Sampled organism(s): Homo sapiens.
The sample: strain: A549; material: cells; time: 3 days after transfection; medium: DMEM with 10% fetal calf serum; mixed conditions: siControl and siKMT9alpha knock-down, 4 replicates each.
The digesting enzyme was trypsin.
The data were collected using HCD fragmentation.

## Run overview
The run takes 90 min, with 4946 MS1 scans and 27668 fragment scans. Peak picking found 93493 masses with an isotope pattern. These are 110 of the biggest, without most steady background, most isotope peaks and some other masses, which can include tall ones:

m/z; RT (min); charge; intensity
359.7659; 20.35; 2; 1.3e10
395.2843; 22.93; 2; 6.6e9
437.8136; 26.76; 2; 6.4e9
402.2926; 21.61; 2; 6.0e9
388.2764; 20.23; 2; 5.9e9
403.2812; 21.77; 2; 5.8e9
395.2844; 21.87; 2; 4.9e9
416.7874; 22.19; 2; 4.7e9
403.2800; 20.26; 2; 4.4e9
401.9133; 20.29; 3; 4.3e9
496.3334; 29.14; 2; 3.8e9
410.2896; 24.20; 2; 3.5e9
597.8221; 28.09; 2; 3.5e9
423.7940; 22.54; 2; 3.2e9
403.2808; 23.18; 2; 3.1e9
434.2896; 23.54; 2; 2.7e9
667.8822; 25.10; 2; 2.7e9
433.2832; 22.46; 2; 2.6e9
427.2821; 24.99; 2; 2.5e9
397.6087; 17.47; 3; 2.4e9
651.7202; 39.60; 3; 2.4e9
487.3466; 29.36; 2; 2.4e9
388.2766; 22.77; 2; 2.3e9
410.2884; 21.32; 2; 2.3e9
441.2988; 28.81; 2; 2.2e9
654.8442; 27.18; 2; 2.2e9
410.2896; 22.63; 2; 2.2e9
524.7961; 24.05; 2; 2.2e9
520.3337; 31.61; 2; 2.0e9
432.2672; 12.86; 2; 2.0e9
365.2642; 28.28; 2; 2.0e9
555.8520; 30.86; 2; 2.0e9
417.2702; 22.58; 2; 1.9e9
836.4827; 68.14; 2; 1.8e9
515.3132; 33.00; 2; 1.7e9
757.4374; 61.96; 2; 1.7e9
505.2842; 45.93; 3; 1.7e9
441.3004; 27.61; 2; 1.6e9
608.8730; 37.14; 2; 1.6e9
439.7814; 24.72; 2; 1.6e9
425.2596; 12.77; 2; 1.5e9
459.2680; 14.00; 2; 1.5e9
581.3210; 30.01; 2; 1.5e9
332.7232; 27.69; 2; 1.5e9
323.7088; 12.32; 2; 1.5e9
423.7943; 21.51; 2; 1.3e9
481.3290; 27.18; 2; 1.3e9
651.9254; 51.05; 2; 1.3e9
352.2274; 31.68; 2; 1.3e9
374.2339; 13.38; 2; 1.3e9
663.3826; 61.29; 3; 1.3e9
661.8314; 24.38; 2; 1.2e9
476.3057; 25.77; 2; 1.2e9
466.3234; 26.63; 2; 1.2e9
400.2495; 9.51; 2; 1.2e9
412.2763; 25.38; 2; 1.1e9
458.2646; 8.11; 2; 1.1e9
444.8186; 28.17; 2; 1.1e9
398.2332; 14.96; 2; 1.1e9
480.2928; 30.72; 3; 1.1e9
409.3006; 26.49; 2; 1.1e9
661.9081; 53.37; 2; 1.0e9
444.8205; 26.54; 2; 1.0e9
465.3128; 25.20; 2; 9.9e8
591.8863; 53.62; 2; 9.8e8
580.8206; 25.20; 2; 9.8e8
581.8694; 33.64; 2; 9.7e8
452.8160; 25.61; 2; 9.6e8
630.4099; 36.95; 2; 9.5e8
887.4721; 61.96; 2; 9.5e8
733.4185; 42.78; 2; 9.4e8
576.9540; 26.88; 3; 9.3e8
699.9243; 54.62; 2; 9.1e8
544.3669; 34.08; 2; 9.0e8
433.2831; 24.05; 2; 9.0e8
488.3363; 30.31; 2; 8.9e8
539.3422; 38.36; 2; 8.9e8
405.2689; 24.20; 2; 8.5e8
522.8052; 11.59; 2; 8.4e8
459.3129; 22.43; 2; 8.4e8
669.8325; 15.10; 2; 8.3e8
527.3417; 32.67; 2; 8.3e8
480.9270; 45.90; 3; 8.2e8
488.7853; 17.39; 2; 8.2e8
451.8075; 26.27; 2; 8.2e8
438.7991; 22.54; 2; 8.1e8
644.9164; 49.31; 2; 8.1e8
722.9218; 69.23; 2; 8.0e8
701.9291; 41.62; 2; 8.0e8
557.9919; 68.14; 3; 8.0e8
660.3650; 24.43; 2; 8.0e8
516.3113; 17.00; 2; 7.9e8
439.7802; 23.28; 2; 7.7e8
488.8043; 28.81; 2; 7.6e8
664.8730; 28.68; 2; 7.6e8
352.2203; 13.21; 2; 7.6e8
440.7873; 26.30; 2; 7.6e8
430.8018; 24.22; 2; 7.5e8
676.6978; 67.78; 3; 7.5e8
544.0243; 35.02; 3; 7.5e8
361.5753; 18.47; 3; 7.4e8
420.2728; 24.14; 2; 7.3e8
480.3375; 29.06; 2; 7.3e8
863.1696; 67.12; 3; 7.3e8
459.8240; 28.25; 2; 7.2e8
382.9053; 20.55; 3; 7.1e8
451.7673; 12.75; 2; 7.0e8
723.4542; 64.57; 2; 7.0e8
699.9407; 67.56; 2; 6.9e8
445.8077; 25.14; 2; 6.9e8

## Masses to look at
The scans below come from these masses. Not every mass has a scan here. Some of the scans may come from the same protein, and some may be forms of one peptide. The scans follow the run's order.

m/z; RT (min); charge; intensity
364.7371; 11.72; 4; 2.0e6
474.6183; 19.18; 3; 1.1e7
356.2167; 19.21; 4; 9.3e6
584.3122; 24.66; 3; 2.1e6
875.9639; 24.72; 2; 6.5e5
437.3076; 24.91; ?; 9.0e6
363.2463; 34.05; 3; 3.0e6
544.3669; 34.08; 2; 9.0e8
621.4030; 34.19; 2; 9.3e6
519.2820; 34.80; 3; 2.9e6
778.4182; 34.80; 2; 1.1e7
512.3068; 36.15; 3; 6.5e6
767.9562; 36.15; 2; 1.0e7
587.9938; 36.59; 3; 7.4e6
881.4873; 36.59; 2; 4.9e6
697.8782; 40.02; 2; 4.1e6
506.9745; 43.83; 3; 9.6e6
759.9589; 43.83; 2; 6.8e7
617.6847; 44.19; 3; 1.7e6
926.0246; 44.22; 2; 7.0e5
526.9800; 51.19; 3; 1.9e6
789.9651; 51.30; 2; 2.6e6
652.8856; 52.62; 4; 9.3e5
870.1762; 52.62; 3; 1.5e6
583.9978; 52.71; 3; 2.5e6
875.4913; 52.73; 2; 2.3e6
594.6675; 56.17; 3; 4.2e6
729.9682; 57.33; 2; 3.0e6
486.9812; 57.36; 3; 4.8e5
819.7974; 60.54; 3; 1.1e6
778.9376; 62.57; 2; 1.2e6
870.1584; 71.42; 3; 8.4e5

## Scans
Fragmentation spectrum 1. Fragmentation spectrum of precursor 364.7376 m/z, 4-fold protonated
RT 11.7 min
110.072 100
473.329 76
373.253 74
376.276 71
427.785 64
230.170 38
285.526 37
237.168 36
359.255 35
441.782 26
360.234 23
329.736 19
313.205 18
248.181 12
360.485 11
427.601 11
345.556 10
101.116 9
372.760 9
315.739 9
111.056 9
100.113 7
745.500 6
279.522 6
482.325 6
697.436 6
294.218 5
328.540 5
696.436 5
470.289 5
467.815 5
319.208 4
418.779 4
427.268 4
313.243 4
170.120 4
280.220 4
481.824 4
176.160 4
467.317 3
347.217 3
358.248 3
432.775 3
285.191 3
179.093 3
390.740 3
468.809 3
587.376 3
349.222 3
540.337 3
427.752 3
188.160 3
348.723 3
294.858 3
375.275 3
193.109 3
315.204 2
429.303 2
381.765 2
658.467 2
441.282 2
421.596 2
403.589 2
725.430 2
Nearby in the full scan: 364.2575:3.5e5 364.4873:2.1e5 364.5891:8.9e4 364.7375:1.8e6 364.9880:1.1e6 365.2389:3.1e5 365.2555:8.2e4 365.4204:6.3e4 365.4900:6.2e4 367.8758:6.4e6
Peaks accounted for: 110.072 immonium H, 230.170 cleaved tag, 237.168 y2 2+, 294.218 b1 2+, 294.858 b4 3+, 328.540 b5 3+, 329.736 b2 2+, 347.217 y4-H2O 2+, 360.234 precursor-H2O 4+, 360.485 precursor-H2O 4+ isotope, 373.253 b3 2+, 376.276 y1, 432.775 b4-H2O 2+, 441.782 b4 2+, 473.329 y2, 658.467 b2, 745.500 b3
Candidates, best first:
1) (+229.16)-K(+229.16)ASHTPK(+229.16) (prob. 99%)
Source protein: Ribosomal L1 domain-containing protein 1 (RSL1D1, O76021)

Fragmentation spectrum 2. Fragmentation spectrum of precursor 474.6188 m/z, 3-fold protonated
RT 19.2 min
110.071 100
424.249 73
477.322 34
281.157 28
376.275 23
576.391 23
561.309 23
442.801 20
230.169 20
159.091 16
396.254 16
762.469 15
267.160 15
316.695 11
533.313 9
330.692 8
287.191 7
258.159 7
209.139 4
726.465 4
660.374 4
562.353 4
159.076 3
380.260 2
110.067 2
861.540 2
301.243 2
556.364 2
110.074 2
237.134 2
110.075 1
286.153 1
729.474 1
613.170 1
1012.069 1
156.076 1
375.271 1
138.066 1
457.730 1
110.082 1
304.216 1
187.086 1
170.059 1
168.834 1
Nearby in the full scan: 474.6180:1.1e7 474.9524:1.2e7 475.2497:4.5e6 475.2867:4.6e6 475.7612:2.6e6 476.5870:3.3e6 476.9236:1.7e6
Peaks accounted for: 110.071 immonium H, 159.091 immonium W, 209.139 int(HV-CO), 230.169 cleaved tag, 237.134 int(HV), 258.159 int(VW-CO), 281.157 b3 2+, 286.153 int(VW), 287.191 b1, 330.692 b4 2+, 376.275 y1, 396.254 a2, 424.249 b2, 477.322 y2, 533.313 a3, 561.309 b3, 576.391 y3, 660.374 b4, 762.469 y4, 861.540 y5
Candidates, best first:
1) (+229.16)-GHHVWVTK(+229.16) (prob. 99%)
Source protein: Large ribosomal subunit protein mL46 (MRPL46, Q9H2W6)

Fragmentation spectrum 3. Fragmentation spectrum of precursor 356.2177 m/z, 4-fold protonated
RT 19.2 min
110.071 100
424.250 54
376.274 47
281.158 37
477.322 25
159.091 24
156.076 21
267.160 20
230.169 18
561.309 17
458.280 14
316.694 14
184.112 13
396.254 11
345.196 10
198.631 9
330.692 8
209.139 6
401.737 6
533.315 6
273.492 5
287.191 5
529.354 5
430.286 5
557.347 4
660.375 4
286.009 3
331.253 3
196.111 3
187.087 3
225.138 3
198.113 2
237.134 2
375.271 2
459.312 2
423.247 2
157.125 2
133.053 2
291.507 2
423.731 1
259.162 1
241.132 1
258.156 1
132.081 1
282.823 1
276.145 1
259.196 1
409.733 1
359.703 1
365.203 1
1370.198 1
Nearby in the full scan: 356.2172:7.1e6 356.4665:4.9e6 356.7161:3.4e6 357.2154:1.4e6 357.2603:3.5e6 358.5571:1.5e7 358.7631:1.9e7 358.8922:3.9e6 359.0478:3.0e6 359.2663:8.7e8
The same neutral mass as scan 2, at another charge and at about the same time. The peaks in common include that scan's b1, b2, b3, b3 2+, b4, b4 2+, y1 and y2.
Peaks accounted for: 110.071 immonium H, 159.091 immonium W, 209.139 int(HV-CO), 230.169 cleaved tag, 237.134 int(HV), 259.196 a1, 281.158 b3 2+, 282.823 b5 3+, 287.191 b1, 330.692 b4 2+, 376.274 y1, 396.254 a2, 423.731 b5 2+, 424.250 b2, 459.312 y2-H2O, 477.322 y2, 533.315 a3, 561.309 b3, 660.375 b4
Candidates, best first:
1) (+229.16)-GHHVWVTK(+229.16) (prob. 99%)
Source protein: Large ribosomal subunit protein mL46 (MRPL46, Q9H2W6)

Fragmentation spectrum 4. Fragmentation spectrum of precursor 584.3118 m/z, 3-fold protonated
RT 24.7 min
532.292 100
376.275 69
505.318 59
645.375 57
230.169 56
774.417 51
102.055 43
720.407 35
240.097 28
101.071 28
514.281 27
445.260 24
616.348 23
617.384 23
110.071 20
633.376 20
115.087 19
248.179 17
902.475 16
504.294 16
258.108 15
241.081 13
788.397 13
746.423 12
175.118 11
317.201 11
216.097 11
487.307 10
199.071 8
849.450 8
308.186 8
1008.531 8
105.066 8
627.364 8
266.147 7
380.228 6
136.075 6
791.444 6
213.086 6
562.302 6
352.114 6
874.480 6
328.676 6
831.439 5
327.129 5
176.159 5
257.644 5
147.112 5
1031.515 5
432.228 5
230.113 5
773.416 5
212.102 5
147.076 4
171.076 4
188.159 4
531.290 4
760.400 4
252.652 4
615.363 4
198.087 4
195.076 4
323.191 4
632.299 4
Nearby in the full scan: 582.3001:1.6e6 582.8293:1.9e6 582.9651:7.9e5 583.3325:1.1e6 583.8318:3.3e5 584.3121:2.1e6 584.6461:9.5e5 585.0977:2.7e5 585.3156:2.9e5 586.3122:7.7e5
Peaks accounted for: 101.071 immonium Q, 102.055 immonium E, 198.087 int(QS-H2O), 216.097 int(QS), 230.113 int(EQ-CO), 230.169 cleaved tag, 240.097 int(EQ-H2O), 258.108 int(EQ), 308.186 y3-H2O 2+, 317.201 b1, 376.275 y1, 445.260 b2, 487.307 y2-H2O, 504.294 a3, 505.318 y2, 514.281 b3-H2O, 532.292 b3, 615.363 y3-H2O, 616.348 y3-NH3, 617.384 a4, 627.364 b4-H2O, 633.376 y3, 645.375 b4, 720.407 y4, 746.423 a5, 774.417 b5, 831.439 y5-H2O, 849.450 y5, 874.480 a6, 902.475 b6, 1031.515 b7
Candidates, best first:
1) (+229.16)-SQSIEQESQEK(+229.16) (prob. 99%)
Source protein: Pre-mRNA-splicing factor 38B (PRPF38B, Q5VTL8)

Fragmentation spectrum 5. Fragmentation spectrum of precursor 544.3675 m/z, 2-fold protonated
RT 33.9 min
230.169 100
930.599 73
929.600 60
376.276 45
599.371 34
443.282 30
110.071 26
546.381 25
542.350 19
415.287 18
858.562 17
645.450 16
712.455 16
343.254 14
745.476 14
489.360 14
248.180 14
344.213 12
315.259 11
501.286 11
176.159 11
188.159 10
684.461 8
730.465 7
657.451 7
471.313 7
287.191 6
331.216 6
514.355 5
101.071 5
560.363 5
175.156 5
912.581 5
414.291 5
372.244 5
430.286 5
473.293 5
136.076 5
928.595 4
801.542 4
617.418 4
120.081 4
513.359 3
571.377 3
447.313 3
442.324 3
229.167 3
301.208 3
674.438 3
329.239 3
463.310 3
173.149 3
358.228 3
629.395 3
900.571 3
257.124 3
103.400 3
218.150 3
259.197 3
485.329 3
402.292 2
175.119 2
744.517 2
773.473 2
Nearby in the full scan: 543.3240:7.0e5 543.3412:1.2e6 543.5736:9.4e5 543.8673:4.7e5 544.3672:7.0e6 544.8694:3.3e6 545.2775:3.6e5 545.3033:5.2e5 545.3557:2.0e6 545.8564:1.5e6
Peaks accounted for: 230.169 cleaved tag, 259.197 a1, 287.191 b1, 344.213 b2, 376.276 y1, 415.287 a3, 443.282 b3, 489.360 y2, 514.355 a4, 542.350 b4, 546.381 y3, 571.377 a5, 599.371 b5, 645.450 y4, 684.461 a6, 712.455 b6, 744.517 y5, 801.542 y6
Candidates, best first:
1) (+229.16)-GGVVGIK(+229.16) (prob. 99%)
Source protein: Fructose-bisphosphate aldolase A (ALDOA, P04075)

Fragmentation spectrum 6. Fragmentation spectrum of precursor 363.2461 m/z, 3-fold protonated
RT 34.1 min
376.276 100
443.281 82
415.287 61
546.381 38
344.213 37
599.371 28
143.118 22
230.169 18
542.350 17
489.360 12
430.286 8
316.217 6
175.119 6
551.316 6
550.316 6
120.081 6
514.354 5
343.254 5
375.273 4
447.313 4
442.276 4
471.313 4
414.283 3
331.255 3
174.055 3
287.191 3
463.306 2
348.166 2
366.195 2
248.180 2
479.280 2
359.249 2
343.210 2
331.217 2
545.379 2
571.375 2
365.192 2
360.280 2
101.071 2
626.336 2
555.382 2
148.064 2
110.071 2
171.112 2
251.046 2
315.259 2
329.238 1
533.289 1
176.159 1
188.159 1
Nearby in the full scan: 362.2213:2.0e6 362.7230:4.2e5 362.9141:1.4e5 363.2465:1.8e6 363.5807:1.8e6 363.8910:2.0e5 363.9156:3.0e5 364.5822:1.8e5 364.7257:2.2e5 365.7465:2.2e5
The same neutral mass as scan 5, at another charge and at about the same time. Shared peaks include scan 5's b1, b2, b3, b4, b5, y1, y2 and y3.
Peaks accounted for: 143.118 int(GI-CO), 171.112 int(GI), 230.169 cleaved tag, 287.191 b1, 316.217 a2, 344.213 b2, 359.249 y1-NH3, 376.276 y1, 415.287 a3, 443.281 b3, 489.360 y2, 514.354 a4, 542.350 b4, 546.381 y3, 571.375 a5, 599.371 b5
Candidates, best first:
1) (+229.16)-GGVVGIK(+229.16) (prob. 99%)
Source protein: Fructose-bisphosphate aldolase A (ALDOA, P04075)

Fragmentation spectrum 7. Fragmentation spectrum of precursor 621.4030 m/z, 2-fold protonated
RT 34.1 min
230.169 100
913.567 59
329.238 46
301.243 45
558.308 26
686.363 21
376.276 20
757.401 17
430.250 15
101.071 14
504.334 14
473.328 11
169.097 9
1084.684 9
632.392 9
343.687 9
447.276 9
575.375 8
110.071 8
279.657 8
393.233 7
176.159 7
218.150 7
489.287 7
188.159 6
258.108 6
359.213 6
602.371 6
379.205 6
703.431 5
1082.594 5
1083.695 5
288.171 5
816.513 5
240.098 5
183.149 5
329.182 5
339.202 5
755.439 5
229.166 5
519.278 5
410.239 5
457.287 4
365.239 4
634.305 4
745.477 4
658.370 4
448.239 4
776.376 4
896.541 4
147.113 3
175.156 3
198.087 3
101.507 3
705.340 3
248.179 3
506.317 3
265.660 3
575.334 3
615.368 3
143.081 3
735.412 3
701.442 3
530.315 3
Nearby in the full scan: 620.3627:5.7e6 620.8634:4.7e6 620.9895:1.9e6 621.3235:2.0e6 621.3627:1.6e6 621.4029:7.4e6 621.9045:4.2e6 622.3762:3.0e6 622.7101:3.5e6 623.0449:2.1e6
Peaks accounted for: 101.071 immonium Q, 230.169 cleaved tag, 301.243 a1, 329.238 b1, 376.276 y1, 410.239 int(PAIQ), 457.287 y6 2+, 504.334 y2, 615.368 y3-NH3, 632.392 y3, 745.477 y4, 816.513 y5, 896.541 y6-NH3, 913.567 y6
Candidates, best first:
1) (+229.16)-VPAIQQK(+229.16) (prob. 99%)
Source protein: WASH complex subunit 3 (WASHC3, Q9Y3C0)

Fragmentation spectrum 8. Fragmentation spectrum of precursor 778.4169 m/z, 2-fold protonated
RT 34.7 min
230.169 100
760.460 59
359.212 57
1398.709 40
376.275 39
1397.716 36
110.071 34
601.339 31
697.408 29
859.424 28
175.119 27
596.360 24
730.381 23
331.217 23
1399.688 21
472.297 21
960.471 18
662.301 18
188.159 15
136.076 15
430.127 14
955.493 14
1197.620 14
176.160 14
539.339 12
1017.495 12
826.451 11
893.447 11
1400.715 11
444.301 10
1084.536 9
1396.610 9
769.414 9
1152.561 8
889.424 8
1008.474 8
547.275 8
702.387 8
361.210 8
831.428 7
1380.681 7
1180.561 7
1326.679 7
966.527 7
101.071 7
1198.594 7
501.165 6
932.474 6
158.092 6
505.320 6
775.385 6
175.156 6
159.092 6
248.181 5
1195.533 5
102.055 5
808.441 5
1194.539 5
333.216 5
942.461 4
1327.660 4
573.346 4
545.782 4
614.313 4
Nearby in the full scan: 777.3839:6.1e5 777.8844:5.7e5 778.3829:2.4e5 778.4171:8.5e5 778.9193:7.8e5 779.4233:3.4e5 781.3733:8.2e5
Peaks accounted for: 102.055 immonium E, 136.076 immonium Y, 230.169 cleaved tag, 331.217 a1, 359.212 b1, 376.275 y1, 444.301 a2, 472.297 b2, 539.339 y2, 573.346 a3, 596.360 y3, 601.339 b3, 697.408 y4, 702.387 a4, 730.381 b4, 769.414 precursor-H2O 2+, 808.441 y5-H2O, 826.451 y5, 831.428 a5, 859.424 b5, 932.474 a6, 942.461 b6-H2O, 955.493 y6, 960.471 b6, 1017.495 b7, 1084.536 y7, 1152.561 a8, 1180.561 b8, 1197.620 y8
Candidates, best first:
1) (+229.16)-ELEEETGYK(+229.16) (prob. 99%)
Source protein: ADP-sugar pyrophosphatase (NUDT5, Q9UKK9)

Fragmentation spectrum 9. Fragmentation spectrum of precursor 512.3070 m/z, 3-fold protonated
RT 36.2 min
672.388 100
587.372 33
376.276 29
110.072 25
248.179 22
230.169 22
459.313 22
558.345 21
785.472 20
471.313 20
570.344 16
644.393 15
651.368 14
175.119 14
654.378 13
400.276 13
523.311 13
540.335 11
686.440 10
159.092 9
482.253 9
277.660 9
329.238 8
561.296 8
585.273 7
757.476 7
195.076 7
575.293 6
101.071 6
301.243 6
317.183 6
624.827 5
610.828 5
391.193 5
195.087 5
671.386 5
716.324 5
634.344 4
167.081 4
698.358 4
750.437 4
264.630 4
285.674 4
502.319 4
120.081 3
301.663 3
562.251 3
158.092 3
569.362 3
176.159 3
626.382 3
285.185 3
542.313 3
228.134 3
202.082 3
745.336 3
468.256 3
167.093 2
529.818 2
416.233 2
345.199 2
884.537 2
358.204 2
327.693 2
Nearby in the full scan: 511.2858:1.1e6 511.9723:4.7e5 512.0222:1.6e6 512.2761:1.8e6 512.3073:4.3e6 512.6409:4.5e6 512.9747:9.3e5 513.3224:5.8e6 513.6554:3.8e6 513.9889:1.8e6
Peaks accounted for: 101.071 immonium Q, 202.082 int(SN), 228.134 int(NI), 230.169 cleaved tag, 301.243 a1, 329.238 b1, 376.276 y1, 400.276 b2, 459.313 y2-CH4SO, 471.313 b3, 523.311 y2, 540.335 b4-H2O, 558.345 b4, 587.372 y3-CH4SO, 634.344 y3-NH3, 644.393 a5, 651.368 y3, 654.378 b5-H2O, 672.388 b5, 686.440 y4-CH4SO, 750.437 y4, 757.476 a6, 785.472 b6, 884.537 b7
Candidates, best first:
1) (+229.16)-VAASNIVQM(+15.99)K(+229.16) (prob. 99%)
Source protein: Proteasome subunit beta type-2 (PSMB2, P49721)

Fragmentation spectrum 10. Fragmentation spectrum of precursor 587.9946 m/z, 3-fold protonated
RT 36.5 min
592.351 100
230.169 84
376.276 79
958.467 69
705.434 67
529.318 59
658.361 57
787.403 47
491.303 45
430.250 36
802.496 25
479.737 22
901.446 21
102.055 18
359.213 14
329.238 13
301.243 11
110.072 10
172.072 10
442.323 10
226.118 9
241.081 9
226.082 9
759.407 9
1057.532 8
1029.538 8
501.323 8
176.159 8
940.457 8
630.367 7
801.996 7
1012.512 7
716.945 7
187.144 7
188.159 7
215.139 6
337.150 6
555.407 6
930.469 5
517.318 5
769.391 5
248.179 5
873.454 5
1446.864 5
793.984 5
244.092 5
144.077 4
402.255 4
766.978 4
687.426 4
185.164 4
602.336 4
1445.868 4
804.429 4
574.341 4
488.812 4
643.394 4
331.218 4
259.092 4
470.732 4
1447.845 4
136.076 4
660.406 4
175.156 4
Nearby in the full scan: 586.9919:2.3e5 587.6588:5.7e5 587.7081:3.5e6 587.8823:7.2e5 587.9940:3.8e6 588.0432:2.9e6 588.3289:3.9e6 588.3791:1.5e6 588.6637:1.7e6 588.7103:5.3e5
Peaks accounted for: 102.055 immonium E, 144.077 int(NG-CO), 172.072 int(NG), 187.144 int(IT-CO), 215.139 int(IT), 226.082 int(EN-H2O), 230.169 cleaved tag, 241.081 int(EE-H2O), 244.092 int(EN), 259.092 int(EE), 331.218 a1, 359.213 b1, 376.276 y1, 402.255 a2, 430.250 b2, 491.303 y2, 501.323 a3, 529.318 b3, 574.341 y3-H2O, 592.351 y3, 630.367 a4, 658.361 b4, 687.426 y4-H2O, 705.434 y4, 759.407 a5, 769.391 b5-H2O, 787.403 b5, 873.454 a6, 901.446 b6, 930.469 a7, 940.457 b7-H2O, 958.467 b7, 1029.538 a8, 1057.532 b8
Candidates, best first:
1) (+229.16)-EAVEENGVITDK(+229.16) (prob. 99%)
Source protein: Lymphokine-activated killer T-cell-originated protein kinase (PBK, Q96KB5)

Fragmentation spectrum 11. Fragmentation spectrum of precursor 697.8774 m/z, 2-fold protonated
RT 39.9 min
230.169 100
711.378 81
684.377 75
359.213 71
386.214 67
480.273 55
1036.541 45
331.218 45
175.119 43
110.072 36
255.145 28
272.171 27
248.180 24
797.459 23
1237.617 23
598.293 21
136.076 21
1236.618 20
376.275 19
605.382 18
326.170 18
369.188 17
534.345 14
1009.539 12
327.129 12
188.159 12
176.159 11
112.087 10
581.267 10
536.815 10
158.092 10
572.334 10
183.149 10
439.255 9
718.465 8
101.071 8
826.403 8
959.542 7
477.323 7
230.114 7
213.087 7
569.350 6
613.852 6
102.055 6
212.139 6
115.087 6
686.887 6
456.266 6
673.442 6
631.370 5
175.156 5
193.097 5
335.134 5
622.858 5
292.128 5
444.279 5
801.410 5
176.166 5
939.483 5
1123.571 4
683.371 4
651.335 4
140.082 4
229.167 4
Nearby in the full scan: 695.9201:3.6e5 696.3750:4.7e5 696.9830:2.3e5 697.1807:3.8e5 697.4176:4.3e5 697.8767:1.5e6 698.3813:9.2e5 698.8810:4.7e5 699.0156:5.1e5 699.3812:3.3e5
Peaks accounted for: 102.055 immonium E, 112.087 immonium R-NH3, 158.092 y1-NH3, 175.119 y1, 213.087 int(PD), 230.169 cleaved tag, 255.145 y2-NH3, 272.171 y2, 326.170 int(PLD), 327.129 int(PDN), 331.218 a1, 359.213 b1, 369.188 y3-NH3, 386.214 y3, 439.255 int(PLDL), 456.266 b2, 569.350 b3, 581.267 y5-NH3, 598.293 y5, 651.335 int(PLDLPD), 684.377 b4, 711.378 y6, 797.459 b5, 826.403 y7, 939.483 y8, 1009.539 b7, 1036.541 y9
Candidates, best first:
1) (+229.16)-EPLDLPDNPR (prob. 99%)
Source protein: Charged multivesicular body protein 7 (CHMP7, Q8WUX9)

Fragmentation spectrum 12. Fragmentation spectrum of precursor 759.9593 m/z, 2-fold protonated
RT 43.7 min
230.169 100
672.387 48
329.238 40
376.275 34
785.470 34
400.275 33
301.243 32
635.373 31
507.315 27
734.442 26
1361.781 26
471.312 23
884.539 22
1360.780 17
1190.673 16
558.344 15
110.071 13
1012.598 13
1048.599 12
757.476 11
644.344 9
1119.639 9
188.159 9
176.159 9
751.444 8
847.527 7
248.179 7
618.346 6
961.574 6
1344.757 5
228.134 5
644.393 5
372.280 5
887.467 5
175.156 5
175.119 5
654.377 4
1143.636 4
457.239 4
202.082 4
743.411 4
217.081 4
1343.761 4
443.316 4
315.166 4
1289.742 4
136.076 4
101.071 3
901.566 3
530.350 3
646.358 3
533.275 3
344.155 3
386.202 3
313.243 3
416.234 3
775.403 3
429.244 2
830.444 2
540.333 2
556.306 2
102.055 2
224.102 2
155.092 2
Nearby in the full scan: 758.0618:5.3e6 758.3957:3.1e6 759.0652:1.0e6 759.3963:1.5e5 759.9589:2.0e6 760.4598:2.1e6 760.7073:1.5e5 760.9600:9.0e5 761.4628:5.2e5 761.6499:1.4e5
Against scan 9, the neutral mass is about 16.00 Da lighter. Shared peaks include that scan's b1, b2, b3, b4, b5, b6, b7 and y1. Moved by the same mass: scan 9's y2 to 507.315, y3 to 635.373, y4 to 734.442.
Peaks accounted for: 101.071 immonium Q, 202.082 int(SN), 228.134 int(NI), 230.169 cleaved tag, 301.243 a1, 315.166 int(SNI), 329.238 b1, 344.155 int(AASN), 372.280 a2, 376.275 y1, 386.202 int(ASNI), 400.275 b2, 443.316 a3, 471.312 b3, 507.315 y2, 530.350 a4, 540.333 b4-H2O, 558.344 b4, 618.346 y3-NH3, 635.373 y3, 644.393 a5, 654.377 b5-H2O, 672.387 b5, 734.442 y4, 751.444 precursor-NH3 2+, 757.476 a6, 785.470 b6, 847.527 y5, 884.539 b7, 961.574 y6, 1012.598 b8, 1048.599 y7, 1119.639 y8, 1143.636 b9, 1190.673 y9
Candidates, best first:
1) (+229.16)-VAASNIVQMK(+229.16) (prob. 99%)
Source protein: Proteasome subunit beta type-2 (PSMB2, P49721)

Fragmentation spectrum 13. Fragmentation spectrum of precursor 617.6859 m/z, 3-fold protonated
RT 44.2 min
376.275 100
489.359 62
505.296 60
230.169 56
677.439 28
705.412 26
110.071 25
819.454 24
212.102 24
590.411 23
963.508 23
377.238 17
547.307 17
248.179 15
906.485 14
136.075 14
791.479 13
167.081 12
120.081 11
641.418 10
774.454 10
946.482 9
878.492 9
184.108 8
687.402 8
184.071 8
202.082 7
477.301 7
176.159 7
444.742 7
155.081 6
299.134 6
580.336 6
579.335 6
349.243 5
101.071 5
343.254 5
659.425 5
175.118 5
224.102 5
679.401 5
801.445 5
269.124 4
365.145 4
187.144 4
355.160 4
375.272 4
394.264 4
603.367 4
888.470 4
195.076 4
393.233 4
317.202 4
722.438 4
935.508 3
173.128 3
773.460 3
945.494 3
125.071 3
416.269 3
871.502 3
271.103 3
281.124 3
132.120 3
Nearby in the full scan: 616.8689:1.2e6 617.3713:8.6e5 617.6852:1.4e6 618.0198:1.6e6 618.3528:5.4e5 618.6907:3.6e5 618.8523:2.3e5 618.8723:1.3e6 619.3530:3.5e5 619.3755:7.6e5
Peaks accounted for: 101.071 immonium Q, 120.081 immonium F, 155.081 int(GP), 184.071 int(SN-H2O), 184.108 int(PN-CO), 202.082 int(SN), 212.102 int(PN), 230.169 cleaved tag, 269.124 int(GPN), 281.124 int(PNS-H2O), 299.134 int(PNS), 349.243 a1, 376.275 y1, 377.238 b1, 477.301 a2, 489.359 y2, 505.296 b2, 590.411 y3, 659.425 y4-H2O, 677.439 y4, 687.402 b4-H2O, 705.412 b4, 774.454 y5-NH3, 791.479 y5, 801.445 b5-H2O, 819.454 b5, 871.502 y6-NH3, 878.492 a6, 888.470 b6-H2O, 906.485 b6, 935.508 a7, 945.494 b7-H2O, 946.482 b7-NH3, 963.508 b7
Candidates, best first:
1) (+229.16)-FQLSNSGPNSTIK(+229.16) (prob. 99%)
Source protein: Extended synaptotagmin-2 (ESYT2, A0FGR8)

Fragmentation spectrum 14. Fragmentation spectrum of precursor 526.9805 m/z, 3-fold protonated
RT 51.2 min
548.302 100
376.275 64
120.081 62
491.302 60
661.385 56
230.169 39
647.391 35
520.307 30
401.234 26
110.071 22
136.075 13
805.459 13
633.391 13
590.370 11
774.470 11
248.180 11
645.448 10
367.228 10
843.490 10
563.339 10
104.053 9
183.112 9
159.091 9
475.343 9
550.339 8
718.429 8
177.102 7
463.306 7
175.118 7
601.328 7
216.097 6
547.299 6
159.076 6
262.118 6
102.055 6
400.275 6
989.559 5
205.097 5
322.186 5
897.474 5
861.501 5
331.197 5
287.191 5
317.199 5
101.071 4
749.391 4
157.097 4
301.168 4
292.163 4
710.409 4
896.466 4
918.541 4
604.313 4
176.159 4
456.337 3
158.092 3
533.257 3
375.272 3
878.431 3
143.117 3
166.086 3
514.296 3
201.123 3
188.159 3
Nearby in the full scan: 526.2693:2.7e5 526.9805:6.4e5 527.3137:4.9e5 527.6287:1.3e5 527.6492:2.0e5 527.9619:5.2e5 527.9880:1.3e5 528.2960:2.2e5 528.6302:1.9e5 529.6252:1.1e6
Peaks accounted for: 120.081 immonium F, 157.097 int(GV), 159.076 int(SA), 183.112 int(LS-H2O), 201.123 int(LS), 216.097 int(SAG), 230.169 cleaved tag, 262.118 int(NF), 287.191 b1, 376.275 y1, 401.234 b2, 491.302 y2, 520.307 a3, 548.302 b3, 590.370 y3, 633.391 a4, 647.391 y4, 661.385 b4, 718.429 y5, 774.470 b5, 805.459 y6, 843.490 b6-H2O, 861.501 b6, 918.541 y7, 989.559 b8
Candidates, best first:
1) (+229.16)-GNFILSAGVDK(+229.16) (prob. 99%)
Source protein: F-box-like/WD repeat-containing protein TBL1XR1 (TBL1XR1, Q9BZK7)

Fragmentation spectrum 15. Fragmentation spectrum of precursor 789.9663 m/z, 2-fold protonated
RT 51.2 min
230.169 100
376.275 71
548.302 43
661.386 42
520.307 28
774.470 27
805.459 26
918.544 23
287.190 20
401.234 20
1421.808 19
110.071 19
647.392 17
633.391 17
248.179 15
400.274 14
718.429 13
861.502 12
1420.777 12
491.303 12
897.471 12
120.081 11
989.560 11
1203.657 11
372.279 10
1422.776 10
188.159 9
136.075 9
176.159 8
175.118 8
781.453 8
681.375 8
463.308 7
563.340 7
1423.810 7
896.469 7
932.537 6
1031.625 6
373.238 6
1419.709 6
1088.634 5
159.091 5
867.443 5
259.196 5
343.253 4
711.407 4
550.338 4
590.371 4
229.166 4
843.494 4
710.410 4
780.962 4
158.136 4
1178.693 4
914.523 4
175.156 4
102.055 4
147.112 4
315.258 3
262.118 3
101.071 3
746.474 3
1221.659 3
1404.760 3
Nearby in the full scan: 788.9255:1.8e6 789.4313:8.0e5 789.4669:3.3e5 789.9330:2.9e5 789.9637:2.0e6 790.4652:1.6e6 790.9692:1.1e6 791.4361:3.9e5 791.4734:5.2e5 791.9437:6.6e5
Same neutral mass as scan 14, at another charge and at about the same time. The peaks in common include scan 14's b8, y1, y2, y3, y4, y5, y6 and y7.
Peaks accounted for: 120.081 immonium F, 230.169 cleaved tag, 259.196 a1, 262.118 int(NF), 287.190 b1, 373.238 a2, 376.275 y1, 401.234 b2, 491.303 y2, 520.307 a3, 548.302 b3, 590.371 y3, 633.391 a4, 647.392 y4, 661.386 b4, 718.429 y5, 746.474 a5, 774.470 b5, 780.962 precursor-H2O 2+, 781.453 precursor-NH3 2+, 805.459 y6, 843.494 b6-H2O, 861.502 b6, 914.523 b7-H2O, 918.544 y7, 932.537 b7, 989.560 b8, 1031.625 y8, 1088.634 b9, 1178.693 y9, 1203.657 b10
Candidates, best first:
1) (+229.16)-GNFILSAGVDK(+229.16) (prob. 99%)
Source protein: F-box-like/WD repeat-containing protein TBL1XR1 (TBL1XR1, Q9BZK7)

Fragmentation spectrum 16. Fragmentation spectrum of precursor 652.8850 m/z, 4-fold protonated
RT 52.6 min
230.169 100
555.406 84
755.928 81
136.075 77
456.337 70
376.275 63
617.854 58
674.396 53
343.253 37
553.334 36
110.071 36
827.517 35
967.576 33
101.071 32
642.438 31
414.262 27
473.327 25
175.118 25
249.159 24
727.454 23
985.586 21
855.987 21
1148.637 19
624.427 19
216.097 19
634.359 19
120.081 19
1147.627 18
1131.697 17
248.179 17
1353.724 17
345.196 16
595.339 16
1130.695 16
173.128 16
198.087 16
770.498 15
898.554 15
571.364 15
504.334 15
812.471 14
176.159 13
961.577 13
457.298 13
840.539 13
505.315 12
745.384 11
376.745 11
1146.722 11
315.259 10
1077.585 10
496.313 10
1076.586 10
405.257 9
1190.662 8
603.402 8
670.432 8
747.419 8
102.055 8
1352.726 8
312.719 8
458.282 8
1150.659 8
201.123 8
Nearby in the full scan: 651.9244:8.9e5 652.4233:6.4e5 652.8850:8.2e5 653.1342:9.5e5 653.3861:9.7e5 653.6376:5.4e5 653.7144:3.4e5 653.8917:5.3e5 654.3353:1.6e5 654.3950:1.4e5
Peaks accounted for: 101.071 immonium Q, 102.055 immonium E, 136.075 immonium Y, 173.128 int(SI-CO), 198.087 int(SQ-H2O), 201.123 int(SI), 216.097 int(SQ), 230.169 cleaved tag, 315.259 a1, 343.253 b1, 376.275 y1, 456.337 b2, 496.313 y4 2+, 505.315 y2, 553.334 y5 2+, 555.406 b3, 617.854 y6 2+, 624.427 b4-H2O, 634.359 y3, 642.438 b4, 674.396 y7 2+, 747.419 y8-NH3 2+, 755.928 y8 2+, 770.498 b5, 812.471 y9 2+, 827.517 b6, 855.987 y10 2+, 898.554 b7, 967.576 b8-H2O, 985.586 b8
Candidates, best first:
1) (+229.16)-LLVSQGASIYIENK(+229.16)EEK(+229.16) (prob. 99%)
Source protein: 26S proteasome non-ATPase regulatory subunit 10 (PSMD10, O75832)

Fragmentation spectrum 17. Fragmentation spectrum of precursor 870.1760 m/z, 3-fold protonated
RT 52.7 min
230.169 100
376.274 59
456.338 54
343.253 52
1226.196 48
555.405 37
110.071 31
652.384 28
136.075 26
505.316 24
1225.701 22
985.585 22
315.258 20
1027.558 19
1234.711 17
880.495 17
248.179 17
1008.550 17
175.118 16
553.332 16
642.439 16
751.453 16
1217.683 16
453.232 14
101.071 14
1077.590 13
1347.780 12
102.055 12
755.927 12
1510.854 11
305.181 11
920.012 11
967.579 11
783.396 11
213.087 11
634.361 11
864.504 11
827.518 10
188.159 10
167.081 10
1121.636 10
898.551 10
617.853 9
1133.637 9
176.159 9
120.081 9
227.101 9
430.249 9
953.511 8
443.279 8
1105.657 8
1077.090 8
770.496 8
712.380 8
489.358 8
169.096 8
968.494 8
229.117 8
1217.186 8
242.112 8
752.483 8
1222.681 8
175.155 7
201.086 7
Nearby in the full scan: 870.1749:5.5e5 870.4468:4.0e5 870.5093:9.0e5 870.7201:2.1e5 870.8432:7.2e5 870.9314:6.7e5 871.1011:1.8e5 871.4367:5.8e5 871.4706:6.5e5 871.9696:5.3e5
Same neutral mass as scan 16, in a different charge state and at about the same time. Recurring here: scan 16's b7, b8, y1, y2, y3, y5 2+, y6 2+ and y8 2+.
Peaks accounted for: 101.071 immonium Q, 102.055 immonium E, 136.075 immonium Y, 230.169 cleaved tag, 315.258 a1, 343.253 b1, 376.274 y1, 456.338 b2, 505.316 y2, 553.332 y5 2+, 555.405 b3, 617.853 y6 2+, 634.361 y3, 642.439 b4, 752.483 b5-H2O, 755.927 y8 2+, 770.496 b5, 827.518 b6, 864.504 precursor-NH3 3+, 898.551 b7, 920.012 y12 2+, 967.579 b8-H2O, 985.585 b8, 1027.558 y14 2+, 1077.090 y15 2+, 1077.590 y15 2+ isotope, 1105.657 y5, 1133.637 y16 2+, 1217.683 y6-NH3, 1234.711 y6, 1347.780 y7, 1510.854 y8
Candidates, best first:
1) (+229.16)-LLVSQGASIYIENK(+229.16)EEK(+229.16) (prob. 99%)
Source protein: 26S proteasome non-ATPase regulatory subunit 10 (PSMD10, O75832)

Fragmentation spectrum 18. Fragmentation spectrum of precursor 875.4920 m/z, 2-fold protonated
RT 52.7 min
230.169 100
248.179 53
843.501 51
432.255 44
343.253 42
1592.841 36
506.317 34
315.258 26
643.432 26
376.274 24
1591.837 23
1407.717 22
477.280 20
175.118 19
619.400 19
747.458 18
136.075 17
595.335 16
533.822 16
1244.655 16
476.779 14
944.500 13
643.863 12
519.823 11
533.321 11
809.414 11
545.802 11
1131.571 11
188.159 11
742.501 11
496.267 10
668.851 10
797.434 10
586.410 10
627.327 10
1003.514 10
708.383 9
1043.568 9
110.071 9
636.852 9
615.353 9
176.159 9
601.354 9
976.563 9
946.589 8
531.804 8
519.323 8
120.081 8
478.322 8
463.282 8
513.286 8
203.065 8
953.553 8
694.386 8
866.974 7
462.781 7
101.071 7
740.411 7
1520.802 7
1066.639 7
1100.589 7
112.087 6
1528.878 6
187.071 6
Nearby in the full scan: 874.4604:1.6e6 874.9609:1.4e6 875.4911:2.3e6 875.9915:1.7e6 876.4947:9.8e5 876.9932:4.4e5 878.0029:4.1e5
Peaks accounted for: 101.071 immonium Q, 112.087 immonium R-NH3, 136.075 immonium Y, 175.118 y1, 230.169 cleaved tag, 315.258 a1, 343.253 b1, 432.255 y4, 478.322 a2, 506.317 b2, 619.400 b3, 747.458 b4, 866.974 precursor-NH3 2+, 976.563 b6, 1003.514 y9, 1131.571 y10, 1244.655 y11, 1407.717 y12
Candidates, best first:
1) (+229.16)-LYLQQTLNDTVGR (prob. 99%)
Source protein: Hypoxia-inducible factor 1-alpha inhibitor (HIF1AN, Q9NWT6)

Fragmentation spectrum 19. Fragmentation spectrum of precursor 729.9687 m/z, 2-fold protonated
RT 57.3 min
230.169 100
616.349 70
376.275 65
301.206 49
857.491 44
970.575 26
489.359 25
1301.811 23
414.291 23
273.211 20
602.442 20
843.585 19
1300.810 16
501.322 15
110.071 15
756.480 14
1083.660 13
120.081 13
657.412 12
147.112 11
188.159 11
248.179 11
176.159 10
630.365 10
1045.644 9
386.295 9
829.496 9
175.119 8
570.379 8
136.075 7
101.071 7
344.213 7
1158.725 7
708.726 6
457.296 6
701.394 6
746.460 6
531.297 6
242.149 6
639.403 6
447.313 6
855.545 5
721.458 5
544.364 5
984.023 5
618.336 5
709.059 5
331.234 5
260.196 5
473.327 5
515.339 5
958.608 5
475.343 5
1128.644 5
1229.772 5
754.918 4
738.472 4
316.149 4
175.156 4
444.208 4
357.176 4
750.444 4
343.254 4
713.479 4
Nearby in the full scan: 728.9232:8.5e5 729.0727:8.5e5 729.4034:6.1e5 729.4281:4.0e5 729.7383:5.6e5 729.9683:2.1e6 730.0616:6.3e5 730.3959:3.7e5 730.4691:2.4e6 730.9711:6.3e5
Peaks accounted for: 101.071 immonium Q, 230.169 cleaved tag, 242.149 int(LQ), 273.211 a1, 301.206 b1, 316.149 int(LSD), 357.176 int(DLQ), 376.275 y1, 386.295 a2, 414.291 b2, 444.208 int(SDLQ), 473.327 a3, 489.359 y2, 501.322 b3, 602.442 y3, 616.349 b4, 713.479 y4-NH3, 721.458 precursor-NH3 2+, 829.496 a6, 843.585 y5, 857.491 b6, 958.608 y6, 970.575 b7, 1045.644 y7, 1083.660 b8, 1158.725 y8
Candidates, best first:
1) (+229.16)-ALSDLQLIK(+229.16) (prob. 99%)
Source protein: Metal transporter CNNM3 (CNNM3, Q8NE01)

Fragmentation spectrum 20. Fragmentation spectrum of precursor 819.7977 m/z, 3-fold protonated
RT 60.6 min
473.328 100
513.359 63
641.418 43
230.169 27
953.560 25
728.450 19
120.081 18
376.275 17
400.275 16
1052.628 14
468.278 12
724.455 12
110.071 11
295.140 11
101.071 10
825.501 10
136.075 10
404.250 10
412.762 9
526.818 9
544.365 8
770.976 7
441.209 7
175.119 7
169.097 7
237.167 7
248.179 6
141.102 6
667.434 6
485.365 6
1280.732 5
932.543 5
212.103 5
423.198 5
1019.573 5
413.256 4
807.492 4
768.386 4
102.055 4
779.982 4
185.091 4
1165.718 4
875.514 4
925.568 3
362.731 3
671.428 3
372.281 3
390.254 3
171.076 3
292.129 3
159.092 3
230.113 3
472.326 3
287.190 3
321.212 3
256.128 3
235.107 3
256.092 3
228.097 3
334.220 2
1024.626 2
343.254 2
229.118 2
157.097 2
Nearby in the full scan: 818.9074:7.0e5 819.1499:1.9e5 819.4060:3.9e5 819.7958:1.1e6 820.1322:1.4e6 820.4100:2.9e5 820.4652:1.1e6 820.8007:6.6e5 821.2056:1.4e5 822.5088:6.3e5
Peaks accounted for: 101.071 immonium Q, 120.081 immonium F, 141.102 int(PA-CO), 157.097 int(SP-CO), 169.097 int(PA), 185.091 int(SP), 212.103 int(PGG), 229.118 int(LD), 230.113 int(TQ), 230.169 cleaved tag, 235.107 int(FS), 237.167 y2 2+, 256.128 int(SPA), 287.190 b1, 292.129 int(SGF), 321.212 y4 2+, 372.281 a2, 376.275 y1, 400.275 b2, 441.209 int(PGGTQ), 473.328 y2, 485.365 a3, 513.359 b3, 544.365 y3, 641.418 y4, 667.434 b5, 724.455 b6, 728.450 y5, 807.492 b7-H2O, 825.501 b7, 875.514 y6, 925.568 a8, 932.543 y7, 953.560 b8, 1019.573 y8, 1052.628 b9, 1165.718 b10, 1280.732 b11
Candidates, best first:
1) (+229.16)-GLLPGGTQVLDGTSGFSPAPK(+229.16) (prob. 99%)
Source protein: Cyclin-L2 (CCNL2, Q96S94)

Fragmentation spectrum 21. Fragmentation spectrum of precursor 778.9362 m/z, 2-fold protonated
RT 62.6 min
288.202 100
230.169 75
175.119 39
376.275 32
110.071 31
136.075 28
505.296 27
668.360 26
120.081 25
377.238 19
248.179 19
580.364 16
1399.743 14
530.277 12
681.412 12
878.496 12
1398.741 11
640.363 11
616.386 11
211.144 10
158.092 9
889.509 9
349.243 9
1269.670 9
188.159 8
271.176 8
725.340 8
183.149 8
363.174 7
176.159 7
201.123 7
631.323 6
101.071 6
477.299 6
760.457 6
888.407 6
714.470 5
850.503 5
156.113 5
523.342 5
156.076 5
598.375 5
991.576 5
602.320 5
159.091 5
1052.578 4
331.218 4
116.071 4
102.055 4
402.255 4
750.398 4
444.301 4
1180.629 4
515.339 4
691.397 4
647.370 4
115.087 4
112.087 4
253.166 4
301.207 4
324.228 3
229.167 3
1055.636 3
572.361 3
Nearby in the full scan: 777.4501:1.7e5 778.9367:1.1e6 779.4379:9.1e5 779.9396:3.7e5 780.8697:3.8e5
Peaks accounted for: 101.071 immonium Q, 112.087 immonium R-NH3, 120.081 immonium F, 136.075 immonium Y, 158.092 y1-NH3, 175.119 y1, 183.149 int(PI-CO), 211.144 int(PI), 230.169 cleaved tag, 271.176 y2-NH3, 288.202 y2, 324.228 int(PII), 349.243 a1, 377.238 b1, 477.299 a2, 505.296 b2, 602.320 int(PIIYD), 640.363 a3, 668.360 b3, 850.503 a5, 878.496 b5, 889.509 y7, 991.576 b6, 1052.578 y8, 1180.629 y9, 1269.670 b8
Candidates, best first:
1) (+229.16)-FQYPIIYDIR (prob. 99%)
Source protein: Prohibitin-2 (PHB2, Q99623)

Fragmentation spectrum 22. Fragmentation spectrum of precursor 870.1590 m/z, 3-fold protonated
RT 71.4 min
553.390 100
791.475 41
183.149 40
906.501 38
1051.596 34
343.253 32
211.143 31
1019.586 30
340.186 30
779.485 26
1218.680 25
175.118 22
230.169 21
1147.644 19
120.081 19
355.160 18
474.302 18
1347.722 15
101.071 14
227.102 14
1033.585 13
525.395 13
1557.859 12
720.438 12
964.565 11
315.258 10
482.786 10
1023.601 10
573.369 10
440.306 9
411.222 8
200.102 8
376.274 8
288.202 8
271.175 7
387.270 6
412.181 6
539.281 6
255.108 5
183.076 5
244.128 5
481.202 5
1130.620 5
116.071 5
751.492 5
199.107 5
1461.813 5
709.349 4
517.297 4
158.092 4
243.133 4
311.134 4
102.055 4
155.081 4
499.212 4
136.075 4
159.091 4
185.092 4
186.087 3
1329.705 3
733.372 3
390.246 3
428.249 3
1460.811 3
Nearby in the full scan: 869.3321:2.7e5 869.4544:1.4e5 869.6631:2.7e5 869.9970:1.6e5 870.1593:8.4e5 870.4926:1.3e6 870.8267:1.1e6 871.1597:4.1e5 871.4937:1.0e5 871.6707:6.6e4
Peaks accounted for: 101.071 immonium Q, 102.055 immonium E, 120.081 immonium F, 158.092 y1-NH3, 175.118 y1, 183.149 int(PL-CO), 185.092 int(SP), 186.087 int(QG), 199.107 int(PE-CO), 200.102 int(AQ), 211.143 int(PL), 227.102 int(PE), 230.169 cleaved tag, 243.133 int(LE), 271.175 y2-NH3, 288.202 y2, 315.258 a1, 340.186 int(LPE), 343.253 b1, 355.160 int(PEQ), 387.270 y3, 411.222 int(PLEA), 412.181 int(PEQG), 440.306 b2, 474.302 y4, 499.212 int(PEQGS), 525.395 a3, 539.281 int(PLEAQ), 553.390 b3, 573.369 y5, 720.438 y6, 751.492 a5, 779.485 b5, 791.475 y7, 906.501 y8, 964.565 b7, 1019.586 y9, 1023.601 a8, 1033.585 b8-H2O, 1051.596 b8, 1147.644 y10, 1218.680 y11, 1329.705 y12-H2O, 1347.722 y12, 1460.811 y13, 1461.813 b12, 1557.859 y14
Candidates, best first:
1) (+229.16)-LPLPEQGSPLEAQLDAFVSVLR (prob. 99%)
Source protein: Paladin (PALD1, Q9ULE6)

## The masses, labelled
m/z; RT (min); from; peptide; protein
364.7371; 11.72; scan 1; (+229.16)-K(+229.16)ASHTPK(+229.16); RSL1D1
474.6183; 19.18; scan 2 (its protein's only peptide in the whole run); (+229.16)-GHHVWVTK(+229.16); MRPL46 (rests on one peptide)
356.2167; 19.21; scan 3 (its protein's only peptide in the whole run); (+229.16)-GHHVWVTK(+229.16); MRPL46 (rests on one peptide)
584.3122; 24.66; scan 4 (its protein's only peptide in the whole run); (+229.16)-SQSIEQESQEK(+229.16); PRPF38B (rests on one peptide)
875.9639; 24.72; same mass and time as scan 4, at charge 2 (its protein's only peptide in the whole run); (+229.16)-SQSIEQESQEK(+229.16); PRPF38B (rests on one peptide)
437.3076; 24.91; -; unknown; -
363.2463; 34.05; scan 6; (+229.16)-GGVVGIK(+229.16); ALDOA
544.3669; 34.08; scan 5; (+229.16)-GGVVGIK(+229.16); ALDOA
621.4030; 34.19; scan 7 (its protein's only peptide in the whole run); (+229.16)-VPAIQQK(+229.16); WASHC3 (rests on one peptide)
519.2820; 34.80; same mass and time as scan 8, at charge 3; (+229.16)-ELEEETGYK(+229.16); NUDT5
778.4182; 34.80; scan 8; (+229.16)-ELEEETGYK(+229.16); NUDT5
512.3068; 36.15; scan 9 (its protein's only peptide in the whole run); (+229.16)-VAASNIVQM(+15.99)K(+229.16); PSMB2 (rests on one peptide)
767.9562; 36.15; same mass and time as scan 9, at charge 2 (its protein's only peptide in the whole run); (+229.16)-VAASNIVQM(+15.99)K(+229.16); PSMB2 (rests on one peptide)
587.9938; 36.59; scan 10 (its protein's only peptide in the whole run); (+229.16)-EAVEENGVITDK(+229.16); PBK (rests on one peptide)
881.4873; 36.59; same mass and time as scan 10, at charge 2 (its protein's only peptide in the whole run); (+229.16)-EAVEENGVITDK(+229.16); PBK (rests on one peptide)
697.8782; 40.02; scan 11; (+229.16)-EPLDLPDNPR; CHMP7
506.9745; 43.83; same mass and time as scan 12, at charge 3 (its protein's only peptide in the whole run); (+229.16)-VAASNIVQMK(+229.16); PSMB2 (rests on one peptide)
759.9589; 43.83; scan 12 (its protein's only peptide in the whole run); (+229.16)-VAASNIVQMK(+229.16); PSMB2 (rests on one peptide)
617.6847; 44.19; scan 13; (+229.16)-FQLSNSGPNSTIK(+229.16); ESYT2
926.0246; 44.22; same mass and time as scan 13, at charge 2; (+229.16)-FQLSNSGPNSTIK(+229.16); ESYT2
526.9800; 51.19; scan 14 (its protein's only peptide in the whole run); (+229.16)-GNFILSAGVDK(+229.16); TBL1XR1 (rests on one peptide)
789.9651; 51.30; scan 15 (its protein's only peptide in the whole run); (+229.16)-GNFILSAGVDK(+229.16); TBL1XR1 (rests on one peptide)
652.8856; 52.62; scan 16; (+229.16)-LLVSQGASIYIENK(+229.16)EEK(+229.16); PSMD10
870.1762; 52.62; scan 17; (+229.16)-LLVSQGASIYIENK(+229.16)EEK(+229.16); PSMD10
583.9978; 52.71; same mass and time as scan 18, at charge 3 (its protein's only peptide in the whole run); (+229.16)-LYLQQTLNDTVGR; HIF1AN (rests on one peptide)
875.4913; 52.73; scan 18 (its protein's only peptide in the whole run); (+229.16)-LYLQQTLNDTVGR; HIF1AN (rests on one peptide)
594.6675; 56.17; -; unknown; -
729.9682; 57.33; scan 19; (+229.16)-ALSDLQLIK(+229.16); CNNM3
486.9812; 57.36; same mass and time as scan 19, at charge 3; (+229.16)-ALSDLQLIK(+229.16); CNNM3
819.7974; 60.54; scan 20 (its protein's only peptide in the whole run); (+229.16)-GLLPGGTQVLDGTSGFSPAPK(+229.16); CCNL2 (rests on one peptide)
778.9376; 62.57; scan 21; (+229.16)-FQYPIIYDIR; PHB2
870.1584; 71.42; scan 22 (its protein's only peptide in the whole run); (+229.16)-LPLPEQGSPLEAQLDAFVSVLR; PALD1 (rests on one peptide)